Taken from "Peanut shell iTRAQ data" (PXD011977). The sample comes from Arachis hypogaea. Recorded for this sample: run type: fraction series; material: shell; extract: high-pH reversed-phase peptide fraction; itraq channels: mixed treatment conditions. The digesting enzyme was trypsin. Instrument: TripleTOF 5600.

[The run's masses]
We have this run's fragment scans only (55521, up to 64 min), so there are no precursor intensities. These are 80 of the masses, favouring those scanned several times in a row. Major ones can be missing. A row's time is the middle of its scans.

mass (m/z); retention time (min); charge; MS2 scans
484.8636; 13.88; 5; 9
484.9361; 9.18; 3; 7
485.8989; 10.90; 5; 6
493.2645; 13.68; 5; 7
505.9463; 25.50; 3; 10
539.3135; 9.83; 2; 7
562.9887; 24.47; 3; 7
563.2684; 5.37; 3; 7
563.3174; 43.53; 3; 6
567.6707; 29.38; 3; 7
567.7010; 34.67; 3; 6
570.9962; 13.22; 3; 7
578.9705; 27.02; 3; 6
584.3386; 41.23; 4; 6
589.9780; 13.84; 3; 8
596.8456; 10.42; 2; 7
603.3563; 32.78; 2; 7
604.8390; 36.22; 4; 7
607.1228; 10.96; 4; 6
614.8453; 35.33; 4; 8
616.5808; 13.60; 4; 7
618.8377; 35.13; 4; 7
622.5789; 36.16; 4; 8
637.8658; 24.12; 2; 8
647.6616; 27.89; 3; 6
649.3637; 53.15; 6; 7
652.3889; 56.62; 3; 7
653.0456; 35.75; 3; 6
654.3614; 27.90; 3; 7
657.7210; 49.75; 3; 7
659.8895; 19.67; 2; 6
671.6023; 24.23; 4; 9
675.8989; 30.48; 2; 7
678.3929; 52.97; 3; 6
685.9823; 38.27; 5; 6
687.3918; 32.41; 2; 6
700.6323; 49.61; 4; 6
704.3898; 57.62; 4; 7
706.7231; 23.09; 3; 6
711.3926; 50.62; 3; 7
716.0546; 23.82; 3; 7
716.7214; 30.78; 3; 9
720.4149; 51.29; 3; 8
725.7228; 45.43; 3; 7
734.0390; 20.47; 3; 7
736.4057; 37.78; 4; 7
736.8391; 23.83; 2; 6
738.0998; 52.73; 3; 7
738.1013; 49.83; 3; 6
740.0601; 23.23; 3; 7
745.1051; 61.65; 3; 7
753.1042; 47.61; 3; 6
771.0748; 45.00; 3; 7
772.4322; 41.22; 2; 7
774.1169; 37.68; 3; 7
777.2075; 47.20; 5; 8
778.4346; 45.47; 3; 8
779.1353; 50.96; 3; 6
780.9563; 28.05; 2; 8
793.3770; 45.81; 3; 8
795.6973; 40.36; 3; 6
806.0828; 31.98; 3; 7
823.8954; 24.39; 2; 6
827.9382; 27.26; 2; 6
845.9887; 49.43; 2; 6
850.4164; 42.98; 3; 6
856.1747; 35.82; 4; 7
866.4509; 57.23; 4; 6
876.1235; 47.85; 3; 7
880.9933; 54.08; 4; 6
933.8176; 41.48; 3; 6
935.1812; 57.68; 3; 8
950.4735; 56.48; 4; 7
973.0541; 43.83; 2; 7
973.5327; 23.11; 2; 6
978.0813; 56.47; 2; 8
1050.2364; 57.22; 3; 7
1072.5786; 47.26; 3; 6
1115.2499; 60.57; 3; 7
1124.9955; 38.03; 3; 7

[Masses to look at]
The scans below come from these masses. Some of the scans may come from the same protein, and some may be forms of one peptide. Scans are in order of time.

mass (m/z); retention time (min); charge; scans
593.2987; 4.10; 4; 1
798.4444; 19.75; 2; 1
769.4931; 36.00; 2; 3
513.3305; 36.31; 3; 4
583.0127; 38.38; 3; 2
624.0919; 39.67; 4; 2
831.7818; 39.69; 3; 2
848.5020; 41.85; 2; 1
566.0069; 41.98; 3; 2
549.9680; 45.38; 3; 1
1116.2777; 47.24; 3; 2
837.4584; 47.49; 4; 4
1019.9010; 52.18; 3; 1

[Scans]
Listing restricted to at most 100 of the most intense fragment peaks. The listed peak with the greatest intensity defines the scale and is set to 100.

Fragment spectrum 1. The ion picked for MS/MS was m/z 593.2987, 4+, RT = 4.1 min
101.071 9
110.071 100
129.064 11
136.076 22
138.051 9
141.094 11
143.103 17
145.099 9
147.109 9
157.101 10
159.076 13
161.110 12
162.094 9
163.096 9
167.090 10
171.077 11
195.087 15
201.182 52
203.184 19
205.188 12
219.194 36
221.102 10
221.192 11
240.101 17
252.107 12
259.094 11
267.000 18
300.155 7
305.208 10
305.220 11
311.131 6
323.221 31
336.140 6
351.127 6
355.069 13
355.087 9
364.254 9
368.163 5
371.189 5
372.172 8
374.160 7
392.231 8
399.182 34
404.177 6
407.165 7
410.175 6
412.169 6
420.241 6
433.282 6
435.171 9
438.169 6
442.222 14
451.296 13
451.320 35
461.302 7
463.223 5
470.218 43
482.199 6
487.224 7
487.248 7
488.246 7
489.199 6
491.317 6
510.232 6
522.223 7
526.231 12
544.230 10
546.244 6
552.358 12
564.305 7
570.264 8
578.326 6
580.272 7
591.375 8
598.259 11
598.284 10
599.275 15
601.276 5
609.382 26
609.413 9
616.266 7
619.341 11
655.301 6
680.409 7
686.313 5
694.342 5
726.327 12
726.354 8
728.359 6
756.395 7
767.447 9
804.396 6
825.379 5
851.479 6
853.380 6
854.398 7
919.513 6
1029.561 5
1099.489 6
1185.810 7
Peaks accounted for: 451.320 y1 +K(+304.21), 552.358 y2 +T, 609.382 y3 +G, 767.447 y5 +SA, 195.087 b2 +HG, 252.107 b3 +G, 399.182 b4 +F, 470.218 b5 +A, 598.284 b6 +Q, 726.327 b7 +Q, 854.398 b8 +Q, 1099.489 b11 +STG, 591.375 y3-H2O, 851.479 y6-NH3, 580.272 b6-H2O, 167.090 a2, 442.222 a5, 101.071 Q immonium, 110.071 H immonium
Possible identities:
1. HGGFAQQQSTGSTGASTSAGTK(+304.21) (near certain)

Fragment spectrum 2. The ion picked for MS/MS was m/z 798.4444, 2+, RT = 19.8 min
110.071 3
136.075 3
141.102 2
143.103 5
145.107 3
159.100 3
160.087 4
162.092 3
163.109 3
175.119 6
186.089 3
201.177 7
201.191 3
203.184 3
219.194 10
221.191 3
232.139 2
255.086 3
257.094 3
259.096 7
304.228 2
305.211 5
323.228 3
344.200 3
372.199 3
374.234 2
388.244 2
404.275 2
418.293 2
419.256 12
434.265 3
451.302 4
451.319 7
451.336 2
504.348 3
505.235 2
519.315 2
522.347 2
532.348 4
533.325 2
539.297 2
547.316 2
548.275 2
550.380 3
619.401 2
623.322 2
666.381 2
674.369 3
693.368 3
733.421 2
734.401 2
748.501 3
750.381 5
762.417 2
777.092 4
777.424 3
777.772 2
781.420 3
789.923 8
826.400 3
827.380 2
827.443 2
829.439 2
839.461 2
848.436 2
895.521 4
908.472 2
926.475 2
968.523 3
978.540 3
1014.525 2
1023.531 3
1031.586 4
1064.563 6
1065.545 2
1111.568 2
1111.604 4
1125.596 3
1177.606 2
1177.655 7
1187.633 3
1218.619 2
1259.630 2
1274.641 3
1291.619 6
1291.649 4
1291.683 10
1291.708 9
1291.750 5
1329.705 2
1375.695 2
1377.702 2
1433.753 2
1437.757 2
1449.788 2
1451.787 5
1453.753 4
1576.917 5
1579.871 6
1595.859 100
Peaks accounted for: 175.119 y1 +R, 693.368 y5, 750.381 y6 +G, 1064.563 y9 +SNL, 1177.655 y10 +L, 419.256 b1 +(+304.21)-N, 532.348 b2 +L, 733.421 b4 +SN, 1031.586 b7 +LGQ, 548.275 y4-NH3, 504.348 a2, 789.923 precursor-NH3²⁺, 136.075 Y immonium
Possible identities:
1. (+304.21)-NLSNLGQIYNR (very likely)

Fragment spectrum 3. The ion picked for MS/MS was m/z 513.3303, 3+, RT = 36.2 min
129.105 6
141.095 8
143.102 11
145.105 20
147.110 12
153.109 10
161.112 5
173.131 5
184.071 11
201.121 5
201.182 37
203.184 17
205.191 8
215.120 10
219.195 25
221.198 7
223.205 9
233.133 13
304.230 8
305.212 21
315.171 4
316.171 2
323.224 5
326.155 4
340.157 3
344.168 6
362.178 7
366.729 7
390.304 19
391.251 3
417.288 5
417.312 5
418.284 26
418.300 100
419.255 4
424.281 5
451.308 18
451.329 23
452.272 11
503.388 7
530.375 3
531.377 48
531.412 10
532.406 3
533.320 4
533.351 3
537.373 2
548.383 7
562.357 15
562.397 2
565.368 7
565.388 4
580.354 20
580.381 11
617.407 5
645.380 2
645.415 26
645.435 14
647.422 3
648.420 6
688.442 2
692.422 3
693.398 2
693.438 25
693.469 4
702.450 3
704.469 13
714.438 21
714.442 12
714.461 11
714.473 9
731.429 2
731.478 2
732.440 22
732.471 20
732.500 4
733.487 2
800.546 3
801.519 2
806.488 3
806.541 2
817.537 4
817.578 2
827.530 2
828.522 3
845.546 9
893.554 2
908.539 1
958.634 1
Peaks accounted for: 451.308 y1 +K(+304.21), 580.354 y2 +E, 693.438 y3 +L, 806.541 y4 +L, 893.554 y5 +S, 418.300 b1 +(+304.21)-L, 531.377 b2 +I, 645.415 b3 +N, 732.440 b4 +S, 845.546 b5 +L, 958.634 b6 +L, 562.357 y2-H2O, 714.442 b4-H2O, 827.530 b5-H2O, 828.522 b5-NH3, 390.304 a1, 503.388 a2, 817.537 a5, 305.212 tag ion
Possible identities:
1. (+304.21)-LINSLLEK(+304.21) (near certain)

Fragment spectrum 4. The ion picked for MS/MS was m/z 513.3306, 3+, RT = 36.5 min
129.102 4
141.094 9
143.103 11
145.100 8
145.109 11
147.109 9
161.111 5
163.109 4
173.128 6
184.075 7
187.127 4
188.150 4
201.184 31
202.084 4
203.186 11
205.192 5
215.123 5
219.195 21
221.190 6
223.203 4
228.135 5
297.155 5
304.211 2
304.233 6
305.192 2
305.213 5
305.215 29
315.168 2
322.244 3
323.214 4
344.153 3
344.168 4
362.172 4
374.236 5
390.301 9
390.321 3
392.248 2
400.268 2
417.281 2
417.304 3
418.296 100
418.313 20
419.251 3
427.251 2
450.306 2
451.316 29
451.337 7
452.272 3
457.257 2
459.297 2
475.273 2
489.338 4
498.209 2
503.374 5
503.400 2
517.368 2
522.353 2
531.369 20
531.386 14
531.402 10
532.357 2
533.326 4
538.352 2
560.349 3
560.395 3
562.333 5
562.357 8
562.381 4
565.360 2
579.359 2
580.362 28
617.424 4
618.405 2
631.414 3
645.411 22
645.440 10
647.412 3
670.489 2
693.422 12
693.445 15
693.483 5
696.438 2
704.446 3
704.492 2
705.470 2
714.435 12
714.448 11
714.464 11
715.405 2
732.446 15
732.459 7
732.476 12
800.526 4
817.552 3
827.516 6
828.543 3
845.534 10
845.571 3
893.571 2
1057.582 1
The same precursor as scan 3 and at about the same time. Recurring here: scan 3's b1, b2, b5, y1, y2, y3 and y5.
Peaks accounted for: 451.316 y1 +K(+304.21), 580.362 y2 +E, 693.445 y3 +L, 893.571 y5 +SL, 374.236 y7³⁺ +IN, 418.296 b1 +(+304.21)-L, 531.386 b2 +I, 732.459 b4 +NS, 845.534 b5 +L, 562.357 y2-H2O, 714.448 b4-H2O, 827.516 b5-H2O, 390.301 a1, 617.424 a3, 297.155 int. INS-H2O, 315.168 int. INS, 305.213 tag ion
Possible identities:
1. (+304.21)-LINSLLEK(+304.21) (near certain)

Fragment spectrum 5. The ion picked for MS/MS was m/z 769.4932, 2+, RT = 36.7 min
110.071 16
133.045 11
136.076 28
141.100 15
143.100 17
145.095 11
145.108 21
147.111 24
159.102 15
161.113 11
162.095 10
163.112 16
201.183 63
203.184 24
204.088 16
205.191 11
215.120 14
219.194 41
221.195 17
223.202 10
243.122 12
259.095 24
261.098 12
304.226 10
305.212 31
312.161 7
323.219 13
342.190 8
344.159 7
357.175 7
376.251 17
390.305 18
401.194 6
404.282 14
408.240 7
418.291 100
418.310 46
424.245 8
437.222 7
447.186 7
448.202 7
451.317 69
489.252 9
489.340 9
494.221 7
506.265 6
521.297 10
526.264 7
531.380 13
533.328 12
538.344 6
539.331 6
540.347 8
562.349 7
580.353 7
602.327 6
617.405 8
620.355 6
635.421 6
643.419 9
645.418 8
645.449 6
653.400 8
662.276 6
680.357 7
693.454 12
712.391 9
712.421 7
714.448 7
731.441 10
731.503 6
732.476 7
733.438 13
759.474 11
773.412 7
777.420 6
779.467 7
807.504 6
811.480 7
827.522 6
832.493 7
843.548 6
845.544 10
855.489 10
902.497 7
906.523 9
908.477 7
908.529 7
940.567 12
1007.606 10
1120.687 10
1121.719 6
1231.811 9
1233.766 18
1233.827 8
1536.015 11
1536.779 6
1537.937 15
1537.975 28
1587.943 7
Same neutral mass as scan 4, at another charge and at about the same time. The peaks in common include that scan's b1, b2, b5, y1, y2 and y3.
Peaks accounted for: 451.317 y1 +K(+304.21), 580.353 y2 +E, 693.454 y3 +L, 1007.606 y6 +NSL, 1120.687 y7 +I, 418.291 b1 +(+304.21)-L, 531.380 b2 +I, 645.418 b3 +N, 845.544 b5 +SL, 562.349 y2-H2O, 714.448 b4-H2O, 827.522 b5-H2O, 390.305 a1, 1537.975 precursor, 305.212 tag ion
Possible identities:
1. (+304.21)-LINSLLEK(+304.21) (near certain)

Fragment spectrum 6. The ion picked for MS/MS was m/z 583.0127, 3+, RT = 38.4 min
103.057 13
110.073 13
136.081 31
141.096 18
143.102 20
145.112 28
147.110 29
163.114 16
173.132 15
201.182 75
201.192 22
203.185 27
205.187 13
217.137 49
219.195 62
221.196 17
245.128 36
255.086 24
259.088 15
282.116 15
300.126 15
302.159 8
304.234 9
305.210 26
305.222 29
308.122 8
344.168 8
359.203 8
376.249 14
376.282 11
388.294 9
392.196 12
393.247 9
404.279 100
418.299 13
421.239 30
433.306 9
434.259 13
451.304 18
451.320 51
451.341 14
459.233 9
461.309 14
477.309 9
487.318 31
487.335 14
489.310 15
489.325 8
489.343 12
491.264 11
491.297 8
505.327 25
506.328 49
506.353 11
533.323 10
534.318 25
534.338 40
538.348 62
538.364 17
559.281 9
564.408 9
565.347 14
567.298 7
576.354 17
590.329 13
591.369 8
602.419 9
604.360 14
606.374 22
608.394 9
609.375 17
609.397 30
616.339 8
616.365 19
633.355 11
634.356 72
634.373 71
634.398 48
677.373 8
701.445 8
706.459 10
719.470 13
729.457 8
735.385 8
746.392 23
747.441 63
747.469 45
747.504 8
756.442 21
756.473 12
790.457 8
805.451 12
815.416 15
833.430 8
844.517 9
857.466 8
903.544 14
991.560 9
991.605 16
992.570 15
Peaks accounted for: 451.320 y1 +K(+304.21), 538.348 y2 +S, 609.397 y3 +A, 756.442 y4 +F, 404.279 b1 +(+304.21)-V, 505.327 b2 +T, 634.373 b3 +E, 747.469 b4 +L, 844.517 b5 +P, 991.560 b6 +F, 433.306 y1-H2O, 591.369 y3-H2O, 487.318 b2-H2O, 616.365 b3-H2O, 729.457 b4-H2O, 376.282 a1, 606.374 a3, 392.196 int. PFF, 305.210 tag ion
Possible identities:
1. (+304.21)-VTELPFFASK(+304.21) (near certain)

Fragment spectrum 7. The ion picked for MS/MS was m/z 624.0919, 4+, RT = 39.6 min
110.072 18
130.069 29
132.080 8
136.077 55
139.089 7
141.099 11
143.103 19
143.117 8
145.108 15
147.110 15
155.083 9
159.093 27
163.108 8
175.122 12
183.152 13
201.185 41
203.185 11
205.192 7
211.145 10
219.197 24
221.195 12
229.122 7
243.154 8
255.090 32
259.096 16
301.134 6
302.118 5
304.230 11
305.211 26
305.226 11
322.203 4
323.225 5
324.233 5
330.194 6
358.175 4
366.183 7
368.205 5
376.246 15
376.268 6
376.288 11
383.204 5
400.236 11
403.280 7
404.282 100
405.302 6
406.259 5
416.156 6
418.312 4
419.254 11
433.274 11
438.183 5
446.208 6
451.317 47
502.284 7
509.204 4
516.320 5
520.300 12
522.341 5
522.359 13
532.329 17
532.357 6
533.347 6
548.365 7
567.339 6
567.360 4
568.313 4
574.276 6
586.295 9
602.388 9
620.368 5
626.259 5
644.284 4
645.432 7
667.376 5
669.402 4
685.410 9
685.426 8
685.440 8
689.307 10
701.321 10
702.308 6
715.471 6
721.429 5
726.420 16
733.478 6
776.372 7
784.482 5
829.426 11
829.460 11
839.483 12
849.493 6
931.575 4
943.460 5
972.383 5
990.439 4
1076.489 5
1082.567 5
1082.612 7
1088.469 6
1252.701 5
Peaks accounted for: 451.317 y1 +K(+304.21), 522.359 y2 +A, 685.426 y3 +Y, 784.482 y4 +V, 931.575 y5 +F, 404.282 b1 +(+304.21)-V, 721.429 b4 +PGY, 849.493 b5 +Q, 376.288 a1, 416.156 int. DWN, 446.208 int. PGYQ, 136.077 Y immonium, 159.093 W immonium
Possible identities:
1. (+304.21)-VPGYQQDWNVAFVYAK(+304.21) (very likely)

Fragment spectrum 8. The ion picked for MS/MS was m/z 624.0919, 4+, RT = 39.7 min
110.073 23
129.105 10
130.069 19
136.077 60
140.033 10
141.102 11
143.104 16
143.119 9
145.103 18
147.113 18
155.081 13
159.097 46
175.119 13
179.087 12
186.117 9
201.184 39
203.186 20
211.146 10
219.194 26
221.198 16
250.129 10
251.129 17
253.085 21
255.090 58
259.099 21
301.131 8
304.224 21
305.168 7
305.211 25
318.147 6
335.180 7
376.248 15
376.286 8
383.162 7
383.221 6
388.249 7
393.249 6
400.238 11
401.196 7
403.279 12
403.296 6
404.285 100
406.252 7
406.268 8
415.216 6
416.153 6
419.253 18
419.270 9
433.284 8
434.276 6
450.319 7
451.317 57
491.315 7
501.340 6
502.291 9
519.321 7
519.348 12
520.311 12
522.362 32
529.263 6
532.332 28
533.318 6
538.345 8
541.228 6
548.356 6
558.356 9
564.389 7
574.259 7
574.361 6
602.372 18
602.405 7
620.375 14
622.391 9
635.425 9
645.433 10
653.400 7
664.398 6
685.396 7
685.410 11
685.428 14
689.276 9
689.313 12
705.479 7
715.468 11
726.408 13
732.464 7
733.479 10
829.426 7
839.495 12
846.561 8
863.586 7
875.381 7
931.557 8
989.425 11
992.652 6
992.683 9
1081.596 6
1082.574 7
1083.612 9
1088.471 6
Same precursor as scan 7 and at about the same time. Recurring here: that scan's b1, y1, y2, y3 and y5.
Peaks accounted for: 451.317 y1 +K(+304.21), 522.362 y2 +A, 685.410 y3 +Y, 931.557 y5 +FV, 404.285 b1 +(+304.21)-V, 501.340 b2 +P, 558.356 b3 +G, 376.286 a1, 318.147 int. PGY, 574.259 int. PGYQQ, 136.077 Y immonium, 305.211 tag ion
Possible identities:
1. (+304.21)-VPGYQQDWNVAFVYAK(+304.21) (very likely)

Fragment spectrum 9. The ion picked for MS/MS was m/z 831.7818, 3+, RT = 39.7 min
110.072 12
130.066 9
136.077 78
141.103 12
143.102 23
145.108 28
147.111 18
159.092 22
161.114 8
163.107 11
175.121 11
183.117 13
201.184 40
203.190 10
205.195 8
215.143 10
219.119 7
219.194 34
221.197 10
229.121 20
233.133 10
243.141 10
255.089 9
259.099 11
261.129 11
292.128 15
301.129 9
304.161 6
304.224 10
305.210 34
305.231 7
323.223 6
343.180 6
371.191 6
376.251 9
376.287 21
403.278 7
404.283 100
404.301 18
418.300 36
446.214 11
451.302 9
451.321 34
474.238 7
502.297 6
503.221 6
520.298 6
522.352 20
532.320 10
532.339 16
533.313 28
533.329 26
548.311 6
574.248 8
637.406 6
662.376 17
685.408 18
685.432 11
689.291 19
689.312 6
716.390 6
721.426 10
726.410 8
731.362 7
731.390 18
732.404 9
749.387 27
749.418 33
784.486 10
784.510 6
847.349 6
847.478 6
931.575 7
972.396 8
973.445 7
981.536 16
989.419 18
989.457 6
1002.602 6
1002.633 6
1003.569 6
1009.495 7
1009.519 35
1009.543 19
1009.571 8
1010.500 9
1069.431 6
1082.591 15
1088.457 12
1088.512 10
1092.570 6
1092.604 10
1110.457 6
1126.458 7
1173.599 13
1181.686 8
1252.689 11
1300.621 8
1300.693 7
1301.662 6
The same neutral mass as scan 7, at another charge and at about the same time. The peaks in common include that scan's b1, b4, y1, y2, y4 and y5.
Peaks accounted for: 451.321 y1 +K(+304.21), 522.352 y2 +A, 685.408 y3 +Y, 784.486 y4 +V, 931.575 y5 +F, 1002.602 y6 +A, 404.283 b1 +(+304.21)-V, 721.426 b4 +PGY, 1092.570 b7 +QQD, 376.287 a1, 689.291 int. PGYQQD, 136.077 Y immonium, 159.092 W immonium
Possible identities:
1. (+304.21)-VPGYQQDWNVAFVYAK(+304.21) (near certain)

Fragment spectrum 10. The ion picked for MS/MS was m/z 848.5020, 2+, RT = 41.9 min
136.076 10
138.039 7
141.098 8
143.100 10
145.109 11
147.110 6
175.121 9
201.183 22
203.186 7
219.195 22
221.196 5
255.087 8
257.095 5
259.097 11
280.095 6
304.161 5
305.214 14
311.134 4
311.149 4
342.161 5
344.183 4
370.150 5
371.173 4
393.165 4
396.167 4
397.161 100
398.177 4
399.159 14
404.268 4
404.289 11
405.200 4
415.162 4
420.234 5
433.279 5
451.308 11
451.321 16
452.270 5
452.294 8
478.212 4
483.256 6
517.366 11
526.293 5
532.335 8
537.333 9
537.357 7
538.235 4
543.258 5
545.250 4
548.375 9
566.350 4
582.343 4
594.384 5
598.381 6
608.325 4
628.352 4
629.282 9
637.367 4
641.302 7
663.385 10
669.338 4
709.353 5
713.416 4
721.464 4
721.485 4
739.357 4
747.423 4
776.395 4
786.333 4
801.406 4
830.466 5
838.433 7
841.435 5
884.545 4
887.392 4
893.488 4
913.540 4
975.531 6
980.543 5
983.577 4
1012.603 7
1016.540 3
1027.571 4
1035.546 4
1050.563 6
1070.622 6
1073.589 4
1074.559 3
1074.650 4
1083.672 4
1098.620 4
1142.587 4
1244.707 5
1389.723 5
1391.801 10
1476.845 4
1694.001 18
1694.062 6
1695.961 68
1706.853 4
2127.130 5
Peaks accounted for: 451.321 y1 +K(+304.21), 598.381 y2 +F, 713.416 y3 +D, 975.531 y5 +YV, 1244.707 y8 +GIV, 721.464 b4, 983.577 b6 +YV, 1098.620 b7 +D, 594.384 a3, 1070.622 a7, 136.076 Y immonium, 305.214 tag ion
Possible identities:
1. (+304.21)-FGIVYVDFK(+304.21) (very likely)

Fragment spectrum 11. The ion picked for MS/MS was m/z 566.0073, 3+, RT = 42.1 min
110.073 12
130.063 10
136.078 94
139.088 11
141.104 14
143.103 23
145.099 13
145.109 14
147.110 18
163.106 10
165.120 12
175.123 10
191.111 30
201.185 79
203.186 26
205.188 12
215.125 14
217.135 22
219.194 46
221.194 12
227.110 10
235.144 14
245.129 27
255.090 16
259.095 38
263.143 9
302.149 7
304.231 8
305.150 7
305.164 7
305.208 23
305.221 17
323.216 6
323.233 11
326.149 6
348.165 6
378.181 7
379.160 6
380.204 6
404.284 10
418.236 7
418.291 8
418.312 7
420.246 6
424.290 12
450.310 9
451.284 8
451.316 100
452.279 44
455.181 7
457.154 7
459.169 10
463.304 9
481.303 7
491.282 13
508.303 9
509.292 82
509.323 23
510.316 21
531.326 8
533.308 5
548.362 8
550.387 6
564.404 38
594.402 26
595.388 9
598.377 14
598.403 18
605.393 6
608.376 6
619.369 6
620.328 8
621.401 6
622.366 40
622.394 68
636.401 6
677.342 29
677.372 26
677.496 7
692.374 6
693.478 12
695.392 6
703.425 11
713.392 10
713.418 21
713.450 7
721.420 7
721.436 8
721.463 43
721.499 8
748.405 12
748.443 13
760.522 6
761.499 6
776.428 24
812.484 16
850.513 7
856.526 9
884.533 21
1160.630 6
The same neutral mass as scan 10, at another charge and at about the same time. The peaks in common include scan 10's b4, y1, y2 and y3.
Peaks accounted for: 451.316 y1 +K(+304.21), 598.377 y2 +F, 713.418 y3 +D, 812.484 y4 +V, 452.279 b1 +(+304.21)-F, 622.394 b3 +GI, 721.463 b4 +V, 884.533 b5 +Y, 695.392 y3-H2O, 424.290 a1, 481.303 a2, 594.402 a3, 856.526 a5, 136.078 Y immonium
Possible identities:
1. (+304.21)-FGIVYVDFK(+304.21) (near certain)

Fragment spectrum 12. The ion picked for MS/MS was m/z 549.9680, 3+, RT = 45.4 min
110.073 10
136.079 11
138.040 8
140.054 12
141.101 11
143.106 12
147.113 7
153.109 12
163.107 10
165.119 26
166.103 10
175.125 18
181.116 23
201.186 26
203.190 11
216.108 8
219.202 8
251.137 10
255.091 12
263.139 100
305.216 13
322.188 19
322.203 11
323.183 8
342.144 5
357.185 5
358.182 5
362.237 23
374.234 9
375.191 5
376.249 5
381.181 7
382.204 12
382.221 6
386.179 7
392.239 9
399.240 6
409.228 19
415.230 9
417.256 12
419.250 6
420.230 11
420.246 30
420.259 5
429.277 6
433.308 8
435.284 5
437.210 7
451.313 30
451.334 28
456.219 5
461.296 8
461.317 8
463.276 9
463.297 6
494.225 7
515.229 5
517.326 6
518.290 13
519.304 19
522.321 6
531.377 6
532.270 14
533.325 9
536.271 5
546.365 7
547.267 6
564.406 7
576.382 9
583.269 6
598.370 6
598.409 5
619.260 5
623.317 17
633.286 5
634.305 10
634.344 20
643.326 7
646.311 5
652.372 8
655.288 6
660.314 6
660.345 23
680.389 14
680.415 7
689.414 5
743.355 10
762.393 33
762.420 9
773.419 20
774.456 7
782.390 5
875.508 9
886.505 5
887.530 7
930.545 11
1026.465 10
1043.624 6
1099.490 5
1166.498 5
Peaks accounted for: 417.256 y3 +IER, 532.270 y4 +D, 660.345 y5 +Q, 773.419 y6 +L, 886.505 y7 +L, 420.246 b1 +(+304.21)-D, 519.304 b2 +V, 634.344 b3 +D, 762.393 b4 +Q, 399.240 y3-H2O, 392.239 a1, 305.216 tag ion
Possible identities:
1. (+304.21)-DVDQLLQDIER (very likely)

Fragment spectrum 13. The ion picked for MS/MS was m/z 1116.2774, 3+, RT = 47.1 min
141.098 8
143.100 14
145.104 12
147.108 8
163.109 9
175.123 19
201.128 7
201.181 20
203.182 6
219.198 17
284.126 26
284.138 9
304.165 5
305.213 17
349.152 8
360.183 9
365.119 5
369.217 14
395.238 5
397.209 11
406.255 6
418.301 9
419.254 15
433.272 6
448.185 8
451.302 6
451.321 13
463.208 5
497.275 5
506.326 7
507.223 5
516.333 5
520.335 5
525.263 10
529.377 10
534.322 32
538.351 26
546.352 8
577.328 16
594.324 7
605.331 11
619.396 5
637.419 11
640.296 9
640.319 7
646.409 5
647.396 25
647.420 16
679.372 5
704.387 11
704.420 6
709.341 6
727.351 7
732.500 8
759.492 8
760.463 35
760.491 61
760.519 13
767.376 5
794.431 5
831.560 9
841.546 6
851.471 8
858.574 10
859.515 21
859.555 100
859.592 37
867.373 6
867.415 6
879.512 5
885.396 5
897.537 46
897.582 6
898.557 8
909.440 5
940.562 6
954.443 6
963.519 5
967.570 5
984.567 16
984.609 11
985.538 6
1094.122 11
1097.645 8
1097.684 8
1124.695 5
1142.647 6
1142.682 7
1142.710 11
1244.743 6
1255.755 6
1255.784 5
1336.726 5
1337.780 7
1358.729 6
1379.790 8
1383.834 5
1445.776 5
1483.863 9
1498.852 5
Peaks accounted for: 451.321 y1 +K(+304.21), 538.351 y2 +S, 637.419 y3 +V, 897.537 y5 +PY, 984.567 y6 +S, 1097.645 y7 +L, 1244.743 y8 +F, 1445.776 y10 +SN, 406.255 b1 +(+304.21)-T, 534.322 b2 +Q, 647.396 b3 +I, 760.491 b4 +L, 859.555 b5 +V, 1142.682 b8 +PAD, 1255.755 b9 +I, 1383.834 b10 +Q, 1498.852 b11 +D, 520.335 y2-H2O, 879.512 y5-H2O, 841.546 b5-H2O, 506.326 a2, 831.560 a5, 284.126 int. PAD, 349.152 int. SNF, 397.209 int. PADI, 640.296 int. PADIQD, 305.213 tag ion
Possible identities:
1. (+304.21)-TQILVPADIQDSSASASNFLSPYVSK(+304.21) (near certain)

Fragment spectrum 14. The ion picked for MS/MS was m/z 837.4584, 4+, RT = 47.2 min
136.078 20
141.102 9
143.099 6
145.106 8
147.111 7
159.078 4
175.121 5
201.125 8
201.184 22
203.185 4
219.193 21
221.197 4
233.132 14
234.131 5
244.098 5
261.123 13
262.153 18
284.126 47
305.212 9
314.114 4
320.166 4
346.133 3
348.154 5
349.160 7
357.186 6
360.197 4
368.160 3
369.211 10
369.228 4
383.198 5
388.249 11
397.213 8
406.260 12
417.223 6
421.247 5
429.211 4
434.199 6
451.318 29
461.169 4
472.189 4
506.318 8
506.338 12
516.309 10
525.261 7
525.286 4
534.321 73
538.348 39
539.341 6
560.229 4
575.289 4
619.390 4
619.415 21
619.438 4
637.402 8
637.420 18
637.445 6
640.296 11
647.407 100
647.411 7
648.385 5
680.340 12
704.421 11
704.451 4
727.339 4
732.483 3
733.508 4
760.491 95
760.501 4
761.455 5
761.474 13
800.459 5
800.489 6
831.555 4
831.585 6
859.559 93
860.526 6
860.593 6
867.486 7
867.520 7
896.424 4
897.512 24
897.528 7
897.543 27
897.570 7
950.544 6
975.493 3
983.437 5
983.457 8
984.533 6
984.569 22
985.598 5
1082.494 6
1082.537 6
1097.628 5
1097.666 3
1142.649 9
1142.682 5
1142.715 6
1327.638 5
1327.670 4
Same neutral mass as scan 13, at another charge and at about the same time. Recurring here: scan 13's b5, b8, y1, y2, y3, y5, y6 and y7.
Peaks accounted for: 451.318 y1 +K(+304.21), 538.348 y2 +S, 637.420 y3 +V, 800.489 y4 +Y, 897.528 y5 +P, 984.569 y6 +S, 1097.666 y7 +L, 406.260 b1 +(+304.21)-T, 534.321 b2 +Q, 647.407 b3 +I, 760.491 b4 +L, 859.559 b5 +V, 1142.682 b8 +PAD, 516.309 b2-H2O, 506.318 a2, 619.415 a3, 159.078 int. SA, 201.125 int. LS, 233.132 int. PY-CO, 261.123 int. PY, 284.126 int. PAD, 348.154 int. SPY, 397.213 int. PADI, 640.296 int. PADIQD, 136.078 Y immonium, 305.212 tag ion
Possible identities:
1. (+304.21)-TQILVPADIQDSSASASNFLSPYVSK(+304.21) (near certain)

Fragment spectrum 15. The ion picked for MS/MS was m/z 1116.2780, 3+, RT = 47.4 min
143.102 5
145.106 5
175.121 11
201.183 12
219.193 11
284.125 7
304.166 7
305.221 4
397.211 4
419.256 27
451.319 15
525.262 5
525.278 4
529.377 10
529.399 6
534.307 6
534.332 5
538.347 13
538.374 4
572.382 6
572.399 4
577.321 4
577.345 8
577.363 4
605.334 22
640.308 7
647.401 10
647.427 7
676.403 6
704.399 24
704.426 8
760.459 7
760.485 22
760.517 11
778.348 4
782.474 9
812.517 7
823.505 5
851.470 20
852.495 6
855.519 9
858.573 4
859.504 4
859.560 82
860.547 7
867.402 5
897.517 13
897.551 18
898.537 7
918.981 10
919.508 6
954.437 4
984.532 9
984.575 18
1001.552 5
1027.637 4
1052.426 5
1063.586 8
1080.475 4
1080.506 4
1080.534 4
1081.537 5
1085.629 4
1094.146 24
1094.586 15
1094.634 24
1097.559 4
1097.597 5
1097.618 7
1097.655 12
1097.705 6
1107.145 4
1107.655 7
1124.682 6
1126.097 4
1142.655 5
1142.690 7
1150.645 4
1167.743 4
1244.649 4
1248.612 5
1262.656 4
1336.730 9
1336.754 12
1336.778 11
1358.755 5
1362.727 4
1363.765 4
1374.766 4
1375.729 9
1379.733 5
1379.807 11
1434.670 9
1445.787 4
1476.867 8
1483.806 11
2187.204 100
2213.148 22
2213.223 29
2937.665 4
Same precursor as scan 13 and at about the same time. Shared peaks include scan 13's b4, b5, y1, y2, y5, y6, y7 and y10.
Peaks accounted for: 451.319 y1 +K(+304.21), 538.347 y2 +S, 897.551 y5 +PYV, 984.575 y6 +S, 1097.655 y7 +L, 1358.755 y9 +NF, 1445.787 y10 +S, 1244.649 y21²⁺, 647.401 b3 +(+304.21)-TQI, 760.485 b4 +L, 859.560 b5 +V, 1027.637 b7 +PA, 1142.655 b8 +D, 782.474 y4-H2O, 1124.682 b8-H2O, 284.125 int. PAD, 525.262 int. PADIQ
Possible identities:
1. (+304.21)-TQILVPADIQDSSASASNFLSPYVSK(+304.21) (very likely)

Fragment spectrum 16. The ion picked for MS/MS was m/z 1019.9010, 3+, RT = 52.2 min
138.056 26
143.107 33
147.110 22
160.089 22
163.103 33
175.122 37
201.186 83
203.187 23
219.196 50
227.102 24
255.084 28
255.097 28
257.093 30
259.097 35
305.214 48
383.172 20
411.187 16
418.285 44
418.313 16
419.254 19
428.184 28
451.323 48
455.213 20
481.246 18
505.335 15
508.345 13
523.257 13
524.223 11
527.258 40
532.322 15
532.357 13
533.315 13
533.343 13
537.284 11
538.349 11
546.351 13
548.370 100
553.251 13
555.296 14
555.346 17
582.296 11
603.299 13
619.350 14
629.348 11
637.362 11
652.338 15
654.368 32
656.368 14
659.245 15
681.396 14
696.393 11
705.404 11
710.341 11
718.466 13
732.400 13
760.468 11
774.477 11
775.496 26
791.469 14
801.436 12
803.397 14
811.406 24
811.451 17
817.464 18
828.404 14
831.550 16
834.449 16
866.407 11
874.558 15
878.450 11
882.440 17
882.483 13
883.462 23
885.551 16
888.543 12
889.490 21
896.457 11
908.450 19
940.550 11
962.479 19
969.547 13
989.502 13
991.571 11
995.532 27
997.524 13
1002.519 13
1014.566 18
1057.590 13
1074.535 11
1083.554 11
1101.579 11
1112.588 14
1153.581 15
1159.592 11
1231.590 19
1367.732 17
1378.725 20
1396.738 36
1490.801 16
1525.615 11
Peaks accounted for: no assignments
Possible identities: no peptide assigned

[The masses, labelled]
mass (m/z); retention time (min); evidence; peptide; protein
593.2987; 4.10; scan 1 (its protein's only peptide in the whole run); HGGFAQQQSTGSTGASTSAGTK(+304.21); Mitochondrial import receptor subunit TOM20 (A0A444X9R9) (rests on one peptide)
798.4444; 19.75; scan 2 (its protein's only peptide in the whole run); (+304.21)-NLSNLGQIYNR; Dihydrodipicolinate reductase N-terminal domain-containing protein (A0A445BFW7) (rests on one peptide)
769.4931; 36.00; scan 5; (+304.21)-LINSLLEK(+304.21); Beta-glucosidase (A0A444Z0X0)
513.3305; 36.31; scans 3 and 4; (+304.21)-LINSLLEK(+304.21); Beta-glucosidase (A0A444Z0X0)
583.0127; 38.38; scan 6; (+304.21)-VTELPFFASK(+304.21); Malate dehydrogenase (A0A445A3S6)
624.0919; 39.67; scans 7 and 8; (+304.21)-VPGYQQDWNVAFVYAK(+304.21); Beta-glucosidase (A0A444Z0X0)
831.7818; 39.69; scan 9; (+304.21)-VPGYQQDWNVAFVYAK(+304.21); Beta-glucosidase (A0A444Z0X0)
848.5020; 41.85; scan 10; (+304.21)-FGIVYVDFK(+304.21); Beta-glucosidase (A0A444Z0X0)
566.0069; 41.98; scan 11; (+304.21)-FGIVYVDFK(+304.21); Beta-glucosidase (A0A444Z0X0)
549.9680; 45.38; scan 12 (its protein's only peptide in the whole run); (+304.21)-DVDQLLQDIER; Aspergillus nuclease S1 (A0A444ZXD9) (rests on one peptide)
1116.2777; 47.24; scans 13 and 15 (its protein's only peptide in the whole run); (+304.21)-TQILVPADIQDSSASASNFLSPYVSK(+304.21); O-fucosyltransferase family protein (A0A444XBP1) (rests on one peptide)
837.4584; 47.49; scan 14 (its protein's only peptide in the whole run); (+304.21)-TQILVPADIQDSSASASNFLSPYVSK(+304.21); O-fucosyltransferase family protein (A0A444XBP1) (rests on one peptide)
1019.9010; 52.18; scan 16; unlabelled; -

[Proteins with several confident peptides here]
- Scans 3, 4, 5, 7, 8, 9, 10 and 11: 3 peptides of Beta-glucosidase (Ahy_B05g075276, A0A444Z0X0). These scans cover residues 147-154, 368-383 and 487-495 of its 518 residues.